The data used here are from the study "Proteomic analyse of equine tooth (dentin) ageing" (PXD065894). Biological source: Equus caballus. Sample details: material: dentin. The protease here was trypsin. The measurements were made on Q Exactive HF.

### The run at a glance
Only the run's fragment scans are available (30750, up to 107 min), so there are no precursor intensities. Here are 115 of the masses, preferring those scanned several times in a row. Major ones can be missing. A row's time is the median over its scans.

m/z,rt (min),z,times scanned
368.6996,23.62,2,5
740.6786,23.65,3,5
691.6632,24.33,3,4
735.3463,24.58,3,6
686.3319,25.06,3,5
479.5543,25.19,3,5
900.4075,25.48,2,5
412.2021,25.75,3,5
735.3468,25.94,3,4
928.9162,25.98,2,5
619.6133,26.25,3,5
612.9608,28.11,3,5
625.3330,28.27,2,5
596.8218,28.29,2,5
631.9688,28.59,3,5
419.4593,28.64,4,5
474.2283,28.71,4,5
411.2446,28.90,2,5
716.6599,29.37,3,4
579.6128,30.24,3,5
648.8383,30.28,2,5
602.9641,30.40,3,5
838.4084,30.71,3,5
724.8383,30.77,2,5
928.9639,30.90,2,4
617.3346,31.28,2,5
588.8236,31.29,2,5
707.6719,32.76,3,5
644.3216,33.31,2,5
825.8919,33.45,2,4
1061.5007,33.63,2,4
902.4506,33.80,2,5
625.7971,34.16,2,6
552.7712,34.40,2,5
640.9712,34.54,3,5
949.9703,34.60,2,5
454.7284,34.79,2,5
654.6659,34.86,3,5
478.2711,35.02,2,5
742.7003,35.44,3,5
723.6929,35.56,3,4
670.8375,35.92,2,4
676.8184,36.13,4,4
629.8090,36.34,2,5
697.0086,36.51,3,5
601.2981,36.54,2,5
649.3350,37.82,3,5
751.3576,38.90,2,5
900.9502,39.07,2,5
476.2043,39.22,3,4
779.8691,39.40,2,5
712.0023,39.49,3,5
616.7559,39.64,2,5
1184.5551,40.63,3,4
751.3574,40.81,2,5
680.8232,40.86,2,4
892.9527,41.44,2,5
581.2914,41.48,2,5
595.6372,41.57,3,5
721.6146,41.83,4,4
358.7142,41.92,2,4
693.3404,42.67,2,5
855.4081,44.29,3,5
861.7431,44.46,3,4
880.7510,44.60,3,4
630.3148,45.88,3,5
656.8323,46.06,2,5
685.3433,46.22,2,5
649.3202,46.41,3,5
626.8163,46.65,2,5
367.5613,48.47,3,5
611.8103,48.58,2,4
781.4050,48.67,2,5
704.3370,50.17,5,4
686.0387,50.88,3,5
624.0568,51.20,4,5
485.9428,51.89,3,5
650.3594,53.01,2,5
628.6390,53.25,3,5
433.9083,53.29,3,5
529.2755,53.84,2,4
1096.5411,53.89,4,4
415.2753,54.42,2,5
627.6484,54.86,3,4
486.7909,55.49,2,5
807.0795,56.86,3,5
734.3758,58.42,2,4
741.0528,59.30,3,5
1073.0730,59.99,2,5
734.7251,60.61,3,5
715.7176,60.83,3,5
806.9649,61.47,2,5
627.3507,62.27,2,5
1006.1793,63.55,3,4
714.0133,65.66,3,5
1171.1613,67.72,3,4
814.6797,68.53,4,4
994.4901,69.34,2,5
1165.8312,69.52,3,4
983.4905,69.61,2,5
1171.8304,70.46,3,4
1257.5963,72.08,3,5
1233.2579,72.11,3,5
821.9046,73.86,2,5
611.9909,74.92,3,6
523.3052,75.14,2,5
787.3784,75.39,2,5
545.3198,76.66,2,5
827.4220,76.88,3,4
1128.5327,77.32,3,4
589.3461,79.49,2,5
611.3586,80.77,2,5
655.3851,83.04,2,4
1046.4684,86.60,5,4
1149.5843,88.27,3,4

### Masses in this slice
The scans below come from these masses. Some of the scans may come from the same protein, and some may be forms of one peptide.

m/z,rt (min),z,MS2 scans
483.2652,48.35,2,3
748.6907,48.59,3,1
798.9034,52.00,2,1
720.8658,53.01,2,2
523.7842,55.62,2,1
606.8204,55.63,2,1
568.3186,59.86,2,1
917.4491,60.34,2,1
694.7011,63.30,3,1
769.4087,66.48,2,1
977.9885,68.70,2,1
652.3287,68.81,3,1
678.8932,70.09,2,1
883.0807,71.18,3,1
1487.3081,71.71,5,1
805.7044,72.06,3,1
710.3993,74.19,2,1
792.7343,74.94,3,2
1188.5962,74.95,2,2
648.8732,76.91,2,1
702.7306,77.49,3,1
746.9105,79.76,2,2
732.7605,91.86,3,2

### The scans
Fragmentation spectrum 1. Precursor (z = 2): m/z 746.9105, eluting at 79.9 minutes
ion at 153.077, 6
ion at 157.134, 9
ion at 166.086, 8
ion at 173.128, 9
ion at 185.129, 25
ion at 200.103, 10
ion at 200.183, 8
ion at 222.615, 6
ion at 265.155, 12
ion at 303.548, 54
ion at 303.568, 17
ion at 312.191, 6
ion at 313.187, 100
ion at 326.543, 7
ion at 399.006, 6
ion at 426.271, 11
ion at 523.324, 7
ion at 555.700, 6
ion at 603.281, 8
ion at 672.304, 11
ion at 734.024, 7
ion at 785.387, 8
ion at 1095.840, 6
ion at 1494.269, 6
Likeliest peptide: IAQLPLTGSM[Oxidation]SIVF (0.85); or IAQLP[Oxidation]LTGSMSIVF (0.05)
The peaks do not settle the modification site.
Source protein: Serpin family F member 1 (SERPINF1, A0A9L0TIY3)
Matched peaks for the first candidate: 157.134 = a(2); 166.086 = y(1); 185.129 = b(2); 200.103 = internal-AQ; 265.155 = y(2); 312.191 = internal-PLT; 313.187 = b(3); 426.271 = b(4); 523.324 = b(5); 603.281 = internal-PLTGSM[Oxidation]

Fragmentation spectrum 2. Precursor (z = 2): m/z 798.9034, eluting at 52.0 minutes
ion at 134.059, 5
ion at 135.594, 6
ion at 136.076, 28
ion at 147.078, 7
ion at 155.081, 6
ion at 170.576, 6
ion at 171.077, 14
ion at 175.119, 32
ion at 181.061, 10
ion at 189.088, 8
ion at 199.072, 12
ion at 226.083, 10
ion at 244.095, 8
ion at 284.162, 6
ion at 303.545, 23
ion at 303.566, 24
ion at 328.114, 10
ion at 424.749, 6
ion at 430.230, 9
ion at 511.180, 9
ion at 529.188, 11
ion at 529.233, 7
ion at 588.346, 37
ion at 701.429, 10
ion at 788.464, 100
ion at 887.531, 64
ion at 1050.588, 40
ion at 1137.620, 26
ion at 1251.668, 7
Likeliest peptide: ESENSYVSLTAQLR (0.99)
Source protein: Pentraxin family member (CRP, F6PZG1)
Matched peaks: 136.076 = imm. Y; 175.119 = y(1); 189.088 = a(2); 199.072 = b(2)-H2O; 226.083 = internal-EN-H2O; 244.095 = internal-EN; 328.114 = b(3)-H2O; 529.188 = b(5)-H2O; 588.346 = y(5); 701.429 = y(6); 788.464 = y(7); 887.531 = y(8); 1050.588 = y(9); 1137.620 = y(10); 1251.668 = y(11)

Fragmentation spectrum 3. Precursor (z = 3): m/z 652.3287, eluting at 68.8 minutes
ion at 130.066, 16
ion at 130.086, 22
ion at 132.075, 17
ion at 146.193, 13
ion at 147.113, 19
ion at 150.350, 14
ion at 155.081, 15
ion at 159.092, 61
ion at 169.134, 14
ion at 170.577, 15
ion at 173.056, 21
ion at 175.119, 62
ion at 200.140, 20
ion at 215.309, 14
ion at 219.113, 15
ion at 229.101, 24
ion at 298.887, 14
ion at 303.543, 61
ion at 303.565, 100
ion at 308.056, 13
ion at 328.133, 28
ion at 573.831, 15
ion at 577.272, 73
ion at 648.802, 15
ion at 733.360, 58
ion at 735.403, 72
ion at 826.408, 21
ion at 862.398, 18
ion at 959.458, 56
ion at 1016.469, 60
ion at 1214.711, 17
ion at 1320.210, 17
Likeliest peptide: WPVLESNIGPEGVWSER (0.90)
Source protein: Phosphate regulating endopeptidase X-linked (PHEX, F6ZQA0)
Matched peaks: 155.081 = internal-GP; 159.092 = imm. W; 175.119 = y(1); 577.272 = y(4); 733.360 = y(6); 826.408 = b(7); 862.398 = y(7); 959.458 = y(8); 1016.469 = y(9)

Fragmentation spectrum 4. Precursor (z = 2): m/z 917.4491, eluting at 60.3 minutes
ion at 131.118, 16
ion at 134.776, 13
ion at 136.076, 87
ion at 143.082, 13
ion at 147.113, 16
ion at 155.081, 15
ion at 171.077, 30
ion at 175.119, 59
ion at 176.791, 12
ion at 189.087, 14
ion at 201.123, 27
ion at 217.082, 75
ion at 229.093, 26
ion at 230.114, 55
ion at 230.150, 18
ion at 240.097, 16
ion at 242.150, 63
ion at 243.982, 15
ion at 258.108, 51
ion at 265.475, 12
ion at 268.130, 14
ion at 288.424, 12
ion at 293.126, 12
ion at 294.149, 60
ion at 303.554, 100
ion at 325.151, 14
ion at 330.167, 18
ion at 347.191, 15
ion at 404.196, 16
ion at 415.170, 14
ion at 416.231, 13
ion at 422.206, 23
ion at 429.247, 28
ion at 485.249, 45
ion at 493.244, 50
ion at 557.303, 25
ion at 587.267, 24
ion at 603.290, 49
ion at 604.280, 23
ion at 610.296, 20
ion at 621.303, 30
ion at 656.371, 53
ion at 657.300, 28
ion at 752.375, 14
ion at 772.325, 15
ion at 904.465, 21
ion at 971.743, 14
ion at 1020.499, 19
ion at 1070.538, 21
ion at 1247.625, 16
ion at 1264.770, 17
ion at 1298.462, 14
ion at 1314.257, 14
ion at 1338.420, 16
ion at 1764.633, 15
Likeliest peptide: TDLQEINNWVQAQM[Oxidation]K (0.99)
Source protein: Serpin family F member 1 (SERPINF1, A0A9L0TIY3)
Matched peaks: 147.113 = y(1); 189.087 = a(2); 217.082 = b(2); 230.150 = y(2)-CH4SO; 294.149 = y(2); 330.167 = b(3); 404.196 = y(3)-H2O; 415.170 = internal-NNW; 422.206 = y(3); 429.247 = y(4)-CH4SO; 485.249 = internal-WVQA; 493.244 = y(4); 557.303 = y(5)-CH4SO; 587.267 = b(5); 604.280 = y(5)-NH3; 621.303 = y(5); 656.371 = y(6)-CH4SO; 1020.499 = y(8); 1070.538 = y(9)-CH4SO; 1247.625 = y(10)

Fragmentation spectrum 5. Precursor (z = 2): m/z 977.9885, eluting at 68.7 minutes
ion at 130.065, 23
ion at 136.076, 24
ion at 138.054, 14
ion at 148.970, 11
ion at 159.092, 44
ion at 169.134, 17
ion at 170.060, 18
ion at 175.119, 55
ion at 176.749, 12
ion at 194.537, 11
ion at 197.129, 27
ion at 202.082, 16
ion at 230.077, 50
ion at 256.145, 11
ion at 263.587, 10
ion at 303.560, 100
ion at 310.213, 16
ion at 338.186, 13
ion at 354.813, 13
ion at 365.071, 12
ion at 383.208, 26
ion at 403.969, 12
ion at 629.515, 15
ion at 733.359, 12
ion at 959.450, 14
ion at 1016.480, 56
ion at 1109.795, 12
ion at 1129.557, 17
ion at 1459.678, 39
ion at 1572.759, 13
Same neutral mass as scan 3, at another charge and at about the same time. The peaks in common include that scan's y(1), y(6), y(8) and y(9).
Likeliest peptide: WPVLESNIGPEGVWSER (0.90)
Source protein: Phosphate regulating endopeptidase X-linked (PHEX, F6ZQA0)
Matched peaks: 159.092 = imm. W; 169.134 = internal-PV-CO; 175.119 = y(1); 197.129 = internal-PV; 202.082 = internal-SN; 256.145 = a(2); 310.213 = internal-PVL; 383.208 = b(3); 733.359 = y(6); 959.450 = y(8); 1016.480 = y(9); 1129.557 = y(10); 1459.678 = y(13); 1572.759 = y(14)

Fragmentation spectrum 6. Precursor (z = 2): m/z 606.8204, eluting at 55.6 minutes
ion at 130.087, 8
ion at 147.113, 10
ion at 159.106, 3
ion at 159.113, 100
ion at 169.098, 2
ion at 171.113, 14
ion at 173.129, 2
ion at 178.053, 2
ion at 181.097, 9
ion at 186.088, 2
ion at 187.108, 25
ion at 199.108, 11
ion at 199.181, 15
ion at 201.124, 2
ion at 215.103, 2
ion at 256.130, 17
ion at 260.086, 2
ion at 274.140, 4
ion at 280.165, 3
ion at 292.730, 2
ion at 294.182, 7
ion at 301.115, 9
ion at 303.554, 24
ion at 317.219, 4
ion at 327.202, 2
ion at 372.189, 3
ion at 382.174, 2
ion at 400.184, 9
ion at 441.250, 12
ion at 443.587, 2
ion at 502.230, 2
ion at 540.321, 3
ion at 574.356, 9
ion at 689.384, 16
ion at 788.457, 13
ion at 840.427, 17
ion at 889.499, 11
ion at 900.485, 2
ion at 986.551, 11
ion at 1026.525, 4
Likeliest peptide: SVSVGGADVFFK (0.99)
Source protein: Pentraxin family member (CRP, F6PZG1)
Matched peaks: 130.087 = y(1)-NH3; 147.113 = y(1); 159.113 = a(2); 169.098 = b(2)-H2O; 186.088 = internal-GGA; 187.108 = b(2); 215.103 = internal-DV; 256.130 = b(3)-H2O; 274.140 = b(3); 294.182 = y(2); 301.115 = internal-GGAD; 441.250 = y(3); 540.321 = y(4); 840.427 = y(8); 1026.525 = y(10)

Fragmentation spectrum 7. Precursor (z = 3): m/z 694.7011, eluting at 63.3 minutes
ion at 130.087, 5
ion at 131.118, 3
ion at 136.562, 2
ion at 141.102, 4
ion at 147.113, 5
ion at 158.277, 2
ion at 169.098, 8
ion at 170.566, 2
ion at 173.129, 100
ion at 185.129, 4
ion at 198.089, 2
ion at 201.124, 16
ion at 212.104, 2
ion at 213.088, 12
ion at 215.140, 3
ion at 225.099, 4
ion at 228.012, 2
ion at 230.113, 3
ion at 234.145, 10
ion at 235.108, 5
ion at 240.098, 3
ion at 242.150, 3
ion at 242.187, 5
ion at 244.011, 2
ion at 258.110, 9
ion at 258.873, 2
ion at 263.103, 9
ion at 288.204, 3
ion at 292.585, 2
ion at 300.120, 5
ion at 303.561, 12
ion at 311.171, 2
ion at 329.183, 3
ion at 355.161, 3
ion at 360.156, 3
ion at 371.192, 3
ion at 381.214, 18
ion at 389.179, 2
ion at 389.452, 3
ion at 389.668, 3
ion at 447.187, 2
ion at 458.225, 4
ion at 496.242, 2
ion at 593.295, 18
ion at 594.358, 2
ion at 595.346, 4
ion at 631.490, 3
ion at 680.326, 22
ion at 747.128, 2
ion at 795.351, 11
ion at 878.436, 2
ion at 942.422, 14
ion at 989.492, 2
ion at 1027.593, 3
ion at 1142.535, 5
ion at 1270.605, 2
Likeliest peptide: SLQEIKLQSLFDSPDFSK (0.99)
Source protein: Serpin family F member 1 (SERPINF1, A0A9L0TIY3)
Matched peaks: 130.087 = y(1)-NH3; 147.113 = y(1); 173.129 = a(2); 201.124 = b(2); 213.088 = internal-PD; 230.113 = internal-QE-CO; 234.145 = y(2); 235.108 = internal-FS; 240.098 = internal-QE-H2O; 242.150 = internal-LQ; 242.187 = internal-IK; 258.110 = internal-QE; 263.103 = internal-FD; 300.120 = internal-DSP; 311.171 = b(3)-H2O; 329.183 = b(3); 360.156 = internal-PDF; 371.192 = internal-LQE; 381.214 = y(3); 389.179 = y(7)-H2O(2+); 389.668 = y(7)-NH3(2+); 447.187 = internal-FDSP; 458.225 = b(4); 496.242 = y(4); 593.295 = y(5); 680.326 = y(6); 795.351 = y(7); 942.422 = y(8); 1142.535 = y(10); 1270.605 = y(11)

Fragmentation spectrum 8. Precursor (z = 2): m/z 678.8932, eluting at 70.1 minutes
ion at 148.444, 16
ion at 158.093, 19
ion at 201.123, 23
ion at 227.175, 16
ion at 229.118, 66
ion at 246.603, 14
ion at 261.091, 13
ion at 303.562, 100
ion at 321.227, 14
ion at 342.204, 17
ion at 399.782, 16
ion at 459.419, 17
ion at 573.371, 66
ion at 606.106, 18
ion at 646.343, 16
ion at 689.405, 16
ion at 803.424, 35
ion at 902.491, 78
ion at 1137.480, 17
Likeliest peptide: LDLLVDDTLALR (0.90)
Source protein: Tumor necrosis factor ligand superfamily member 12 (TNLG4A, A0A0U5CJN1)
Matched peaks: 158.093 = y(1)-NH3; 201.123 = a(2); 227.175 = internal-LL; 229.118 = b(2); 342.204 = b(3); 573.371 = y(5); 803.424 = y(7); 902.491 = y(8)

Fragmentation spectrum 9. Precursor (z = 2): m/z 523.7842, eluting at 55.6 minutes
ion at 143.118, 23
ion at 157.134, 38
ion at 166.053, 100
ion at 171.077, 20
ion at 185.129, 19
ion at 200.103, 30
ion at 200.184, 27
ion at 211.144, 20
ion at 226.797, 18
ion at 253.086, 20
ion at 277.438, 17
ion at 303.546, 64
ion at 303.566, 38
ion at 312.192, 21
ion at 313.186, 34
Likeliest peptide: IAQLPLTGSM[Oxidation] (0.50); or something unlisted (0.50)
Source protein: Serpin family F member 1 (SERPINF1, A0A9L0TIY3), if the peptide is right
Matched peaks: 157.134 = a(2); 166.053 = y(1); 185.129 = b(2); 200.103 = internal-AQ; 211.144 = internal-LP; 253.086 = y(2); 312.192 = internal-PLT; 313.186 = b(3)

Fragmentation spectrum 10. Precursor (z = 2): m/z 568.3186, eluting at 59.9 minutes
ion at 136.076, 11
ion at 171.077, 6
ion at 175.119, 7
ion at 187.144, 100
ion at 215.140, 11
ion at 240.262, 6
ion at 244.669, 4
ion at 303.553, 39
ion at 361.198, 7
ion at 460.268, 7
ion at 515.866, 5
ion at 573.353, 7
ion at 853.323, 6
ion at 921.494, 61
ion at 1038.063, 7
Likeliest peptide: TIANYLVWR (0.99)
Source protein: Phosphate regulating endopeptidase X-linked (PHEX, F6ZQA0)
Matched peaks: 136.076 = imm. Y; 175.119 = y(1); 187.144 = a(2); 215.140 = b(2); 361.198 = y(2); 460.268 = y(3); 573.353 = y(4); 921.494 = y(7)

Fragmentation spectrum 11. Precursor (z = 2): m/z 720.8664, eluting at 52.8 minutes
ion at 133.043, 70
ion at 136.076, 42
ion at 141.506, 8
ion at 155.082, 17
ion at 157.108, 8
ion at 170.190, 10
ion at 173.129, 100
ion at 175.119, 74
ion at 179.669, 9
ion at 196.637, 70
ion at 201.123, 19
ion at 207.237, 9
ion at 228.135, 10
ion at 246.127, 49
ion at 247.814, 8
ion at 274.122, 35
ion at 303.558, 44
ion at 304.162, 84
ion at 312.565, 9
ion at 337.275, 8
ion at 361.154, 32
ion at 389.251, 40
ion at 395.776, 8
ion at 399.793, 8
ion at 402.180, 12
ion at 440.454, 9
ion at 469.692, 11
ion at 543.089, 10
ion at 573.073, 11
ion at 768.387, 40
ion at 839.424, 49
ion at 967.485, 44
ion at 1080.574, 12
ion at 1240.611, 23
Likeliest peptide: TVC[Carbamidomethyl]LQAYTDLTR (0.99)
Source protein: Pentraxin family member (CRP, F6PZG1)
Matched peaks: 133.043 = imm. C(cam); 136.076 = imm. Y; 157.108 = y(1)-H2O; 173.129 = a(2); 175.119 = y(1); 201.123 = b(2); 246.127 = internal-C[Carbamidomethyl]L-CO; 274.122 = internal-C[Carbamidomethyl]L; 361.154 = b(3); 389.251 = y(3); 402.180 = internal-C[Carbamidomethyl]LQ; 768.387 = y(6); 839.424 = y(7); 967.485 = y(8); 1080.574 = y(9); 1240.611 = y(10)

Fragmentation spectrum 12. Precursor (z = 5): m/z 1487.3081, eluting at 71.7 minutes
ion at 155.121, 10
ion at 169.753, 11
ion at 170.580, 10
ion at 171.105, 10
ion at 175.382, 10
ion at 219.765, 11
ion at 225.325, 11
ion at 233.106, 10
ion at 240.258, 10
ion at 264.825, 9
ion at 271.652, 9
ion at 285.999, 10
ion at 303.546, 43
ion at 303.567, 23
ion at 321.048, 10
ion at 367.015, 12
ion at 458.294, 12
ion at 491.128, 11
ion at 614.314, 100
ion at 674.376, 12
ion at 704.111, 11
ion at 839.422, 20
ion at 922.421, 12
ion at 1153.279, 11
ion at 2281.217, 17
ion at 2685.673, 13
Likeliest peptide: unknown

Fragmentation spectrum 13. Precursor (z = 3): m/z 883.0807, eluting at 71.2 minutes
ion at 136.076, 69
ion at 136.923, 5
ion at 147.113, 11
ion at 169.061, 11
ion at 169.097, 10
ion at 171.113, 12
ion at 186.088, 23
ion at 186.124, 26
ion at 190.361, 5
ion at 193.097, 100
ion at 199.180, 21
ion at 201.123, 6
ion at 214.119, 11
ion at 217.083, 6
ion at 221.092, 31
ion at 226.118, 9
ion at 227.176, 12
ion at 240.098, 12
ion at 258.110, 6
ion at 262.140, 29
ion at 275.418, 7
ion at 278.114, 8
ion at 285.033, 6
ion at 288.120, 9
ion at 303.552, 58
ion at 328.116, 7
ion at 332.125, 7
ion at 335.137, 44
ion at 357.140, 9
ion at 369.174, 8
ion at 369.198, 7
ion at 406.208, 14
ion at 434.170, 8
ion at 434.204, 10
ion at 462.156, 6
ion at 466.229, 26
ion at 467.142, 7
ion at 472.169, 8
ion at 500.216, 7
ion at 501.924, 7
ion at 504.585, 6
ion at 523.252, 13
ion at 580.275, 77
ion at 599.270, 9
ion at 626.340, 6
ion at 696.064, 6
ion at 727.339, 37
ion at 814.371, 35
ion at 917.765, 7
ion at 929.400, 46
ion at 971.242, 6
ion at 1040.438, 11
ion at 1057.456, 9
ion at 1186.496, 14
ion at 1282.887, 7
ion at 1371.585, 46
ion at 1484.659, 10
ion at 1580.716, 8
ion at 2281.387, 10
Likeliest peptide: GYNVETDASIILGQEQDSFGGGFDK (0.99)
Source protein: Pentraxin family member (CRP, F6PZG1)
Matched peaks: 136.076 = imm. Y; 147.113 = y(1); 171.113 = internal-LG; 186.088 = internal-GQ; 186.124 = internal-NV-CO; 193.097 = a(2); 199.180 = internal-II-CO; 201.123 = internal-SI; 214.119 = internal-NV; 217.083 = internal-TD; 221.092 = b(2); 227.176 = internal-II; 240.098 = internal-QE-H2O; 258.110 = internal-QE; 262.140 = y(2); 278.114 = internal-YN; 288.120 = internal-TDA; 335.137 = b(3); 406.208 = a(4); 434.204 = b(4); 466.229 = y(4); 523.252 = y(5); 580.275 = y(6); 727.339 = y(7); 814.371 = y(8); 929.400 = y(9); 1040.438 = y(10)-NH3; 1057.456 = y(10); 1186.496 = y(11); 1371.585 = y(13); 1484.659 = y(14); 1580.716 = y(15)-NH3

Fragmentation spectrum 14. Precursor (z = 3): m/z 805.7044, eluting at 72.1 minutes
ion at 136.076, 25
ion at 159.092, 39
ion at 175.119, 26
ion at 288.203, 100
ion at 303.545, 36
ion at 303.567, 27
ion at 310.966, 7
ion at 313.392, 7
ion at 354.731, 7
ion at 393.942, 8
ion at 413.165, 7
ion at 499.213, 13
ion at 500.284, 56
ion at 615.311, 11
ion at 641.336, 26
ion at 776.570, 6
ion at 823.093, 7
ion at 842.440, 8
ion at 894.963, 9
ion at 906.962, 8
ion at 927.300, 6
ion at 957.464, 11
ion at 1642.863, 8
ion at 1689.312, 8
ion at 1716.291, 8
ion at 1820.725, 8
Likeliest peptide: GSFTYFAPSNEAWDNLDPDIR (0.90)
Source protein: Periostin (POSTN, F6Y0G5)
Matched peaks: 136.076 = imm. Y; 159.092 = imm. W; 175.119 = y(1); 288.203 = y(2); 499.213 = internal-PSNEA; 500.284 = y(4); 615.311 = y(5); 842.440 = y(7); 957.464 = y(8)

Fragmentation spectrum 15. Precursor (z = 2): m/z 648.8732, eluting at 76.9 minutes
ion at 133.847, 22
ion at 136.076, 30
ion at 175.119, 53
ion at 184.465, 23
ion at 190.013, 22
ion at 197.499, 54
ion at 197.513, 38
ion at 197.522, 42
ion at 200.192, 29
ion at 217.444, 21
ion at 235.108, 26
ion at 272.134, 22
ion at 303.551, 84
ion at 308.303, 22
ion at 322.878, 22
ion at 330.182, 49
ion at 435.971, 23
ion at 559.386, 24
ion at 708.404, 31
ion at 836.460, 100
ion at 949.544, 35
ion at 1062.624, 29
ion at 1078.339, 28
Likeliest peptide: FSLLQTLATFR (0.99)
Source protein: Phosphate regulating endopeptidase X-linked (PHEX, F6ZQA0)
Matched peaks: 175.119 = y(1); 235.108 = b(2); 330.182 = b(3)-H2O; 708.404 = y(6); 836.460 = y(7); 949.544 = y(8); 1062.624 = y(9)

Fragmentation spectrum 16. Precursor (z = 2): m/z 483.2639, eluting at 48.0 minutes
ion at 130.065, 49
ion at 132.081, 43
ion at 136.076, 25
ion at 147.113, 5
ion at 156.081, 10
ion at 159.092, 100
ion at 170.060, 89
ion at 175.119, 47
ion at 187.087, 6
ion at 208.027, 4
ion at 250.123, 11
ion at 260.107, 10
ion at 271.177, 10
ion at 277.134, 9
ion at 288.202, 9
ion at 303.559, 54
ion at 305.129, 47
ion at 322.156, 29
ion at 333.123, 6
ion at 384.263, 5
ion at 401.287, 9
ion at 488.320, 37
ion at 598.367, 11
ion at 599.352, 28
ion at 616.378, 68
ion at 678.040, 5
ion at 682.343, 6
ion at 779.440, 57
Likeliest peptide: WYQSLIR (0.99)
Source protein: Amelogenin X-linked (AMELX, A0A5F5PLN8)
Matched peaks: 136.076 = imm. Y; 159.092 = imm. W; 175.119 = y(1); 271.177 = y(2)-NH3; 288.202 = y(2); 322.156 = a(2); 384.263 = y(3)-NH3; 401.287 = y(3); 488.320 = y(4); 598.367 = y(5)-H2O; 599.352 = y(5)-NH3; 616.378 = y(5); 779.440 = y(6)

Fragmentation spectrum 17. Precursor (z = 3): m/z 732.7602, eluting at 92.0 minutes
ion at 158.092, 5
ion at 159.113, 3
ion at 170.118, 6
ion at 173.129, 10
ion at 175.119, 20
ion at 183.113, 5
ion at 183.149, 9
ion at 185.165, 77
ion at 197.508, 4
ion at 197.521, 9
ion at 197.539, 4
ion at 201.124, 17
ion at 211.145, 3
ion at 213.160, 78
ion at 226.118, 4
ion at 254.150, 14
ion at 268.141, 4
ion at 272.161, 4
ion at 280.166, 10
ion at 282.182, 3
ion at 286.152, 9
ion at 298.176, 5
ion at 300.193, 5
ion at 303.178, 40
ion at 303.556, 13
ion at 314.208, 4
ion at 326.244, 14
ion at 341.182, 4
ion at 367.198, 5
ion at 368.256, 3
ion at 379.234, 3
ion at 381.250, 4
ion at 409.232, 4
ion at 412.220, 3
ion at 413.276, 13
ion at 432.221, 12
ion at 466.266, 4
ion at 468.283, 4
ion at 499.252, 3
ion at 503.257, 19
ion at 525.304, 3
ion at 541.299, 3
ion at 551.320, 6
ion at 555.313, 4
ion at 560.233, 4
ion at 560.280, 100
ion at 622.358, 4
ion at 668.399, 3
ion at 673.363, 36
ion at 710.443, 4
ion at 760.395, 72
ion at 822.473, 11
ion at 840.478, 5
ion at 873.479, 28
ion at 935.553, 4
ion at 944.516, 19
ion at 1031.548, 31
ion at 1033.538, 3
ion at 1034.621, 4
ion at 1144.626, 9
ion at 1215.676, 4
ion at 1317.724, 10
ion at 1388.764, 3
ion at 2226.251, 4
Likeliest peptide: VLLSPLSVATALSALSLGAEQR (0.99)
Source protein: Serpin family F member 1 (SERPINF1, A0A9L0TIY3)
Matched peaks: 158.092 = y(1)-NH3; 173.129 = internal-LS-CO; 175.119 = y(1); 183.113 = internal-LS-H2O; 183.149 = internal-PL-CO; 185.165 = a(2); 201.124 = internal-LS; 211.145 = internal-PL; 213.160 = b(2); 254.150 = internal-VAT-H2O; 272.161 = internal-VAT; 280.166 = internal-LSP-H2O; 282.182 = internal-LSV-H2O; 286.152 = y(2)-NH3; 298.176 = internal-LSP; 300.193 = internal-LSV; 303.178 = y(2); 314.208 = internal-LLS; 326.244 = b(3); 413.276 = b(4); 432.221 = y(3); 468.283 = internal-PLSVA; 503.257 = y(4); 560.280 = y(5); 673.363 = y(6); 710.443 = b(7); 760.395 = y(7); 873.479 = y(8); 944.516 = y(9); 1031.548 = y(10); 1034.621 = b(11)-H2O; 1144.626 = y(11); 1215.676 = y(12)

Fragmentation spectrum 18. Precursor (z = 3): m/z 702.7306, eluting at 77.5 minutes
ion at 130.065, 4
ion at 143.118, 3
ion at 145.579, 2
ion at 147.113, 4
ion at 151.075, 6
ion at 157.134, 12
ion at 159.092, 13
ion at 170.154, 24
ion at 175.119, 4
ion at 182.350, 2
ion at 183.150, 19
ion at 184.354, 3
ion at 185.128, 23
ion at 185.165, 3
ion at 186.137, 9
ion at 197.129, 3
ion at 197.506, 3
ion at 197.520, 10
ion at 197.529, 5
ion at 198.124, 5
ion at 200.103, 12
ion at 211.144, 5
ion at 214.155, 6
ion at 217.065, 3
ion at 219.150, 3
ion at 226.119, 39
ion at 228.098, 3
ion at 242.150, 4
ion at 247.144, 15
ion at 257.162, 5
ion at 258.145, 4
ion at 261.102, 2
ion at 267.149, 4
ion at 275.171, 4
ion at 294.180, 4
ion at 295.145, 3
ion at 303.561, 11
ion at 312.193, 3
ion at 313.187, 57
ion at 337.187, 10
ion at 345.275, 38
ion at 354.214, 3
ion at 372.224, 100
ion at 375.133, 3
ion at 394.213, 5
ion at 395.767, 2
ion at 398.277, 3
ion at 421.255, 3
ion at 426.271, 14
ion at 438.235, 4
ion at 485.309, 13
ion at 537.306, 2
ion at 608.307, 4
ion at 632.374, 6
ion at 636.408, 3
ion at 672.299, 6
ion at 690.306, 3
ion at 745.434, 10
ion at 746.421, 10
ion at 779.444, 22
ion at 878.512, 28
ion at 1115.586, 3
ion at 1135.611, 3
Against scan 1, this peptide measures about 613.36 Da heavier. Recurring here: scan 1's b(2), b(3) and b(4). Moved by the same mass: that scan's y(1) to 779.444 (y(6) here), y(2) to 878.512 (y(7) here).
Likeliest peptide: IAQLPLTGSM[Oxidation]SIVFFLPQK (0.99)
Source protein: Serpin family F member 1 (SERPINF1, A0A9L0TIY3)
Matched peaks: 147.113 = y(1); 157.134 = a(2); 183.150 = internal-LP-CO; 185.128 = b(2); 198.124 = internal-PQ-CO; 200.103 = internal-AQ; 211.144 = internal-LP; 214.155 = internal-QL-CO; 219.150 = internal-VF-CO; 226.119 = internal-PQ; 242.150 = internal-QL; 247.144 = internal-VF; 257.162 = y(2)-H2O; 258.145 = y(2)-NH3; 267.149 = internal-FF-CO; 275.171 = y(2); 294.180 = internal-PLT-H2O; 295.145 = internal-FF; 312.193 = internal-PLT; 313.187 = b(3); 354.214 = y(3)-H2O; 372.224 = y(3); 394.213 = internal-VFF; 398.277 = a(4); 426.271 = b(4); 485.309 = y(4); 632.374 = y(5); 636.408 = b(6); 779.444 = y(6); 878.512 = y(7); 1115.586 = b(11)

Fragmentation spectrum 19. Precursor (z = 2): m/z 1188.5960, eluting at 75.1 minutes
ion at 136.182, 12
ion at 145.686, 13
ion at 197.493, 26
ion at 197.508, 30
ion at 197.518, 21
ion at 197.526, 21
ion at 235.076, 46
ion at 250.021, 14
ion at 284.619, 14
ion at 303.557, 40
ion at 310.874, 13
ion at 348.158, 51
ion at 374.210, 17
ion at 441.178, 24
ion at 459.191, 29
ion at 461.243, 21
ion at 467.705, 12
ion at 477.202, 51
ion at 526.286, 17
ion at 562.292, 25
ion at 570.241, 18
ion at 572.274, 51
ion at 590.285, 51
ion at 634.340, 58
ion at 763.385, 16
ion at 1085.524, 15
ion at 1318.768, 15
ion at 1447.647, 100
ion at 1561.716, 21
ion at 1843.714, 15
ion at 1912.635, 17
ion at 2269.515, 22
Likeliest peptide: ELSM[Oxidation]IILLPDDIEDESTGLEK (0.90)
Source protein: Leukocyte elastase inhibitor (SERPINB1, P05619)
Matched peaks: 348.158 = internal-LSM[Oxidation]; 374.210 = internal-M[Oxidation]II; 459.191 = b(4)-H2O; 461.243 = internal-LSM[Oxidation]I; 477.202 = b(4); 526.286 = b(5)-CH4SO; 562.292 = a(5); 570.241 = internal-PDDIE; 572.274 = b(5)-H2O; 590.285 = b(5); 634.340 = y(6); 763.385 = y(7); 1447.647 = y(13)

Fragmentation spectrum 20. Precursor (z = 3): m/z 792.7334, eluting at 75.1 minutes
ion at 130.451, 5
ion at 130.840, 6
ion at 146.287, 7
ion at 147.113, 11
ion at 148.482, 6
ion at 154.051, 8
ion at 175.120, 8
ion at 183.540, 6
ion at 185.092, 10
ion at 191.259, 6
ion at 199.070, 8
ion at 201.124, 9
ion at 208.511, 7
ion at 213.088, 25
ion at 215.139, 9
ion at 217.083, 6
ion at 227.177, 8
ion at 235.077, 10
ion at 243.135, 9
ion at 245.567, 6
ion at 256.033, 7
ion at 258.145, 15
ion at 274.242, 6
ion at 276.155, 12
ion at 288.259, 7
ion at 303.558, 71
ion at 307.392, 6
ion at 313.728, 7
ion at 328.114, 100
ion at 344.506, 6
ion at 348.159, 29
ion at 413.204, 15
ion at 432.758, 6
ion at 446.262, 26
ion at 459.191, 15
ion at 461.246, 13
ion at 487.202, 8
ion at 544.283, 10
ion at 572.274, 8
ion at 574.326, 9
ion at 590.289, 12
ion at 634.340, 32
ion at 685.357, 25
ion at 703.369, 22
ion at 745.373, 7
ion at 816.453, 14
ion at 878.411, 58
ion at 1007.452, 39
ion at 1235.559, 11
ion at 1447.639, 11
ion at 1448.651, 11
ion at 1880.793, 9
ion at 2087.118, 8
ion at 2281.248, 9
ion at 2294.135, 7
Same neutral mass as scan 19, at another charge and at about the same time. Recurring here: that scan's b(5), y(6) and y(13).
Likeliest peptide: ELSM[Oxidation]IILLPDDIEDESTGLEK (0.99)
Source protein: Leukocyte elastase inhibitor (SERPINB1, P05619)
Matched peaks: 147.113 = y(1); 185.092 = internal-PD-CO; 199.070 = internal-ES-H2O; 201.124 = internal-LS; 213.088 = internal-PD; 215.139 = a(2); 217.083 = internal-ES; 227.177 = internal-II; 235.077 = internal-SM[Oxidation]; 243.135 = b(2); 258.145 = y(2)-H2O; 276.155 = y(2); 328.114 = internal-PDD; 348.159 = internal-LSM[Oxidation]; 413.204 = b(4)-CH4SO; 446.262 = y(4); 459.191 = b(4)-H2O; 461.246 = internal-LSM[Oxidation]I; 487.202 = internal-IEDE; 572.274 = b(5)-H2O; 590.289 = b(5); 634.340 = y(6); 685.357 = b(6)-H2O; 703.369 = b(6); 745.373 = y(7)-H2O; 816.453 = b(7); 878.411 = y(8); 1007.452 = y(9); 1235.559 = y(11); 1447.639 = y(13); 1448.651 = y(13) M+1

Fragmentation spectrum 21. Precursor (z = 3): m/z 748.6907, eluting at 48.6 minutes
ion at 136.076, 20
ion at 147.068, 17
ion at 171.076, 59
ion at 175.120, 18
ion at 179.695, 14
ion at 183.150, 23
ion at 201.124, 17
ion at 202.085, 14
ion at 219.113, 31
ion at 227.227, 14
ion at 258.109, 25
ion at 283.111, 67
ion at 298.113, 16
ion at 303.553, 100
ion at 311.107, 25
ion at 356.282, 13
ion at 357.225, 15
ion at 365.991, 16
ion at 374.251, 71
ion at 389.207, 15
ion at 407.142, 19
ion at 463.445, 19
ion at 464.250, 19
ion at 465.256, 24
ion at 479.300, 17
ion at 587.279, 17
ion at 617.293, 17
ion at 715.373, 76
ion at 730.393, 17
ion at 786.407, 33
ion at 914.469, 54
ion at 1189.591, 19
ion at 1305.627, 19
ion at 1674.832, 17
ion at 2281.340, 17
Likeliest peptide: M[Oxidation]YGAELASVDFQQAPEDARK picked at isotope +2 (0.90)
Source protein: Leukocyte elastase inhibitor (SERPINB1, P05619)
Matched peaks: 136.076 = imm. Y; 258.109 = internal-GAE; 283.111 = a(2); 311.107 = b(2); 357.225 = y(3)-NH3; 374.251 = y(3); 617.293 = b(6)-CH4SO; 715.373 = y(6); 786.407 = y(7); 914.469 = y(8); 1189.591 = y(10); 1674.832 = y(15)

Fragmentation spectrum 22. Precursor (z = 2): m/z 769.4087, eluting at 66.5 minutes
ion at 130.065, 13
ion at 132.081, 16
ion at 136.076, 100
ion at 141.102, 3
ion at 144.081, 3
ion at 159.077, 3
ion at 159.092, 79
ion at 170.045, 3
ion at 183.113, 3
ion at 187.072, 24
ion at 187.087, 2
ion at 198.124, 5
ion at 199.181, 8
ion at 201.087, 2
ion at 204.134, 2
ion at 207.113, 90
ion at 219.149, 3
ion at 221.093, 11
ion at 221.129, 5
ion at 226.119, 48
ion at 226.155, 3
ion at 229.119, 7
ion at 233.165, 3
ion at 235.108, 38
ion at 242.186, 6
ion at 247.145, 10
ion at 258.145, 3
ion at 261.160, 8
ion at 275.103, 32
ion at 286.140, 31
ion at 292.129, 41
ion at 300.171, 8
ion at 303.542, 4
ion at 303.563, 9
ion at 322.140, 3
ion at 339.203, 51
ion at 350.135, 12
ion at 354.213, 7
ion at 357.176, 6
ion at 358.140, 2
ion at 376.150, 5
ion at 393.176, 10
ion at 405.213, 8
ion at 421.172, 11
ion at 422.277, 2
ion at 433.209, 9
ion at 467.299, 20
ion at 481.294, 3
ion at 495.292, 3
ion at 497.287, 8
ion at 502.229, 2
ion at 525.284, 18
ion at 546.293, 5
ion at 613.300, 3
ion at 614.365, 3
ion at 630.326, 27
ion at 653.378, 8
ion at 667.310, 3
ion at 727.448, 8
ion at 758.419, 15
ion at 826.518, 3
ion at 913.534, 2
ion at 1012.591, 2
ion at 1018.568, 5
Likeliest peptide: AYGEVFIKPQLWS (0.99)
Source protein: Pentraxin family member (CRP, F6PZG1)
Matched peaks: 136.076 = imm. Y; 159.077 = internal-GE-CO; 159.092 = imm. W; 187.072 = internal-GE; 198.124 = internal-PQ-CO; 207.113 = a(2); 219.149 = internal-VF-CO; 221.093 = internal-YG; 226.119 = internal-PQ; 226.155 = internal-KP; 229.119 = internal-EV; 233.165 = internal-FI-CO; 235.108 = b(2); 242.186 = internal-IK; 247.145 = internal-VF; 261.160 = internal-FI; 286.140 = internal-GEV; 292.129 = b(3); 300.171 = internal-LW; 339.203 = internal-PQL; 350.135 = internal-YGE; 354.213 = internal-KPQ; 393.176 = a(4); 405.213 = y(3); 421.172 = b(4); 433.209 = internal-GEVF; 467.299 = internal-IKPQ; 502.229 = b(5)-H2O; 525.284 = internal-PQLW; 613.300 = y(5)-NH3; 630.326 = y(5); 667.310 = b(6); 758.419 = y(6); 1018.568 = y(8)

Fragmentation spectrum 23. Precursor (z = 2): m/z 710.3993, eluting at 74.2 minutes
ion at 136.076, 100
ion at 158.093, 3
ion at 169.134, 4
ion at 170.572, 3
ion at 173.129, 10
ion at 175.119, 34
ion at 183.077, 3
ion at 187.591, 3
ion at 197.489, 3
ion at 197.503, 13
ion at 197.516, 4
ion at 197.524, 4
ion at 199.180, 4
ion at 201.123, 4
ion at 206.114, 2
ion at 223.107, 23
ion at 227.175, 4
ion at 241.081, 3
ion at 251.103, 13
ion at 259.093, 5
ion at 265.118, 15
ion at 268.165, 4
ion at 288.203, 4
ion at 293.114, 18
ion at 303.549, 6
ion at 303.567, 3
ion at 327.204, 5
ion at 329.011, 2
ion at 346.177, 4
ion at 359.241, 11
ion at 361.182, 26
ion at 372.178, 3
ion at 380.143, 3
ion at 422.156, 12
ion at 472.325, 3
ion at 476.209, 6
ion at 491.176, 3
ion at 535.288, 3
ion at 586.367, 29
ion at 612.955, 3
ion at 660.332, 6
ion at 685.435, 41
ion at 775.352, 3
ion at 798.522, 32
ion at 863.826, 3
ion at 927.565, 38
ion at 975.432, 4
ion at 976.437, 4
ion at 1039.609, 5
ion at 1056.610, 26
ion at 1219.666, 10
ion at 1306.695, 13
Likeliest peptide: LSYEEIVNLALR (0.99)
Source protein: Uncharacterized protein (LOC100064703, F6RP73)
Matched peaks: 136.076 = imm. Y; 158.093 = y(1)-NH3; 173.129 = a(2); 175.119 = y(1); 201.123 = b(2); 223.107 = internal-SY-CO; 241.081 = internal-EE-H2O; 251.103 = internal-SY; 259.093 = internal-EE; 265.118 = internal-YE-CO; 288.203 = y(2); 293.114 = internal-YE; 327.204 = internal-IVN; 346.177 = b(3)-H2O; 359.241 = y(3); 372.178 = internal-EEI; 380.143 = internal-SYE; 422.156 = internal-YEE; 472.325 = y(4); 586.367 = y(5); 685.435 = y(6); 798.522 = y(7); 927.565 = y(8); 1056.610 = y(9); 1219.666 = y(10); 1306.695 = y(11)

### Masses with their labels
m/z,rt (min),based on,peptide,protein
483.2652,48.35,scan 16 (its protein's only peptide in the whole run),WYQSLIR,AMELX (rests on one peptide)
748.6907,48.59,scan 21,M[Oxidation]YGAELASVDFQQAPEDARK picked at isotope +2,SERPINB1
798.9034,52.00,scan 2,ESENSYVSLTAQLR,CRP
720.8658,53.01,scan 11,TVC[Carbamidomethyl]LQAYTDLTR,CRP
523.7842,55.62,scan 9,IAQLPLTGSM[Oxidation] (uncertain),"SERPINF1, if the peptide is right"
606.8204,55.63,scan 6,SVSVGGADVFFK,CRP
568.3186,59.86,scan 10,TIANYLVWR,PHEX
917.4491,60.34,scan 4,TDLQEINNWVQAQM[Oxidation]K,SERPINF1
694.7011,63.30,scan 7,SLQEIKLQSLFDSPDFSK,SERPINF1
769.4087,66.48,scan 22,AYGEVFIKPQLWS,CRP
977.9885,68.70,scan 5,WPVLESNIGPEGVWSER,PHEX
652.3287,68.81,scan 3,WPVLESNIGPEGVWSER,PHEX
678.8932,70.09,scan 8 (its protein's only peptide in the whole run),LDLLVDDTLALR,TNLG4A (rests on one peptide)
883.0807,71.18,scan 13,GYNVETDASIILGQEQDSFGGGFDK,CRP
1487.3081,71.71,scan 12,not assigned,-
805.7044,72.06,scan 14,GSFTYFAPSNEAWDNLDPDIR,POSTN
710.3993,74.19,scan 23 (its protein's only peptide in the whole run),LSYEEIVNLALR,Uncharacterized protein (F6RP73) (rests on one peptide)
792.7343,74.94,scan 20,ELSM[Oxidation]IILLPDDIEDESTGLEK,SERPINB1
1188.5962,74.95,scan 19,ELSM[Oxidation]IILLPDDIEDESTGLEK,SERPINB1
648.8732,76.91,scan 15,FSLLQTLATFR,PHEX
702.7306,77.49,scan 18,IAQLPLTGSM[Oxidation]SIVFFLPQK,SERPINF1
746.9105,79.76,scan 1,IAQLPLTGSM[Oxidation]SIVF (site uncertain),SERPINF1
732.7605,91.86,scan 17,VLLSPLSVATALSALSLGAEQR,SERPINF1

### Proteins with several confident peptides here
- Scans 1, 4, 7, 17 and 18: 5 peptides of Serpin family F member 1 (SERPINF1, A0A9L0TIY3). These scans cover residues 87-108, 184-198, 272-290 and 337-354 of its 426 residues. Scan 9 may belong here too.
- Scans 2, 6, 11, 13 and 22: 5 peptides of Pentraxin family member (CRP, F6PZG1). These scans cover residues 33-46, 53-64, 91-102, 141-165 and 211-223 of its 223 residues.
- Scans 3, 5, 10 and 15: 3 peptides of Phosphate regulating endopeptidase X-linked (PHEX, F6ZQA0). These scans cover residues 167-183, 185-195 and 361-369 of its 749 residues.
- Scans 19, 20 and 21: 2 peptides of Leukocyte elastase inhibitor (SERPINB1, P05619). These scans cover residues 111-130 and 225-245 of its 379 residues.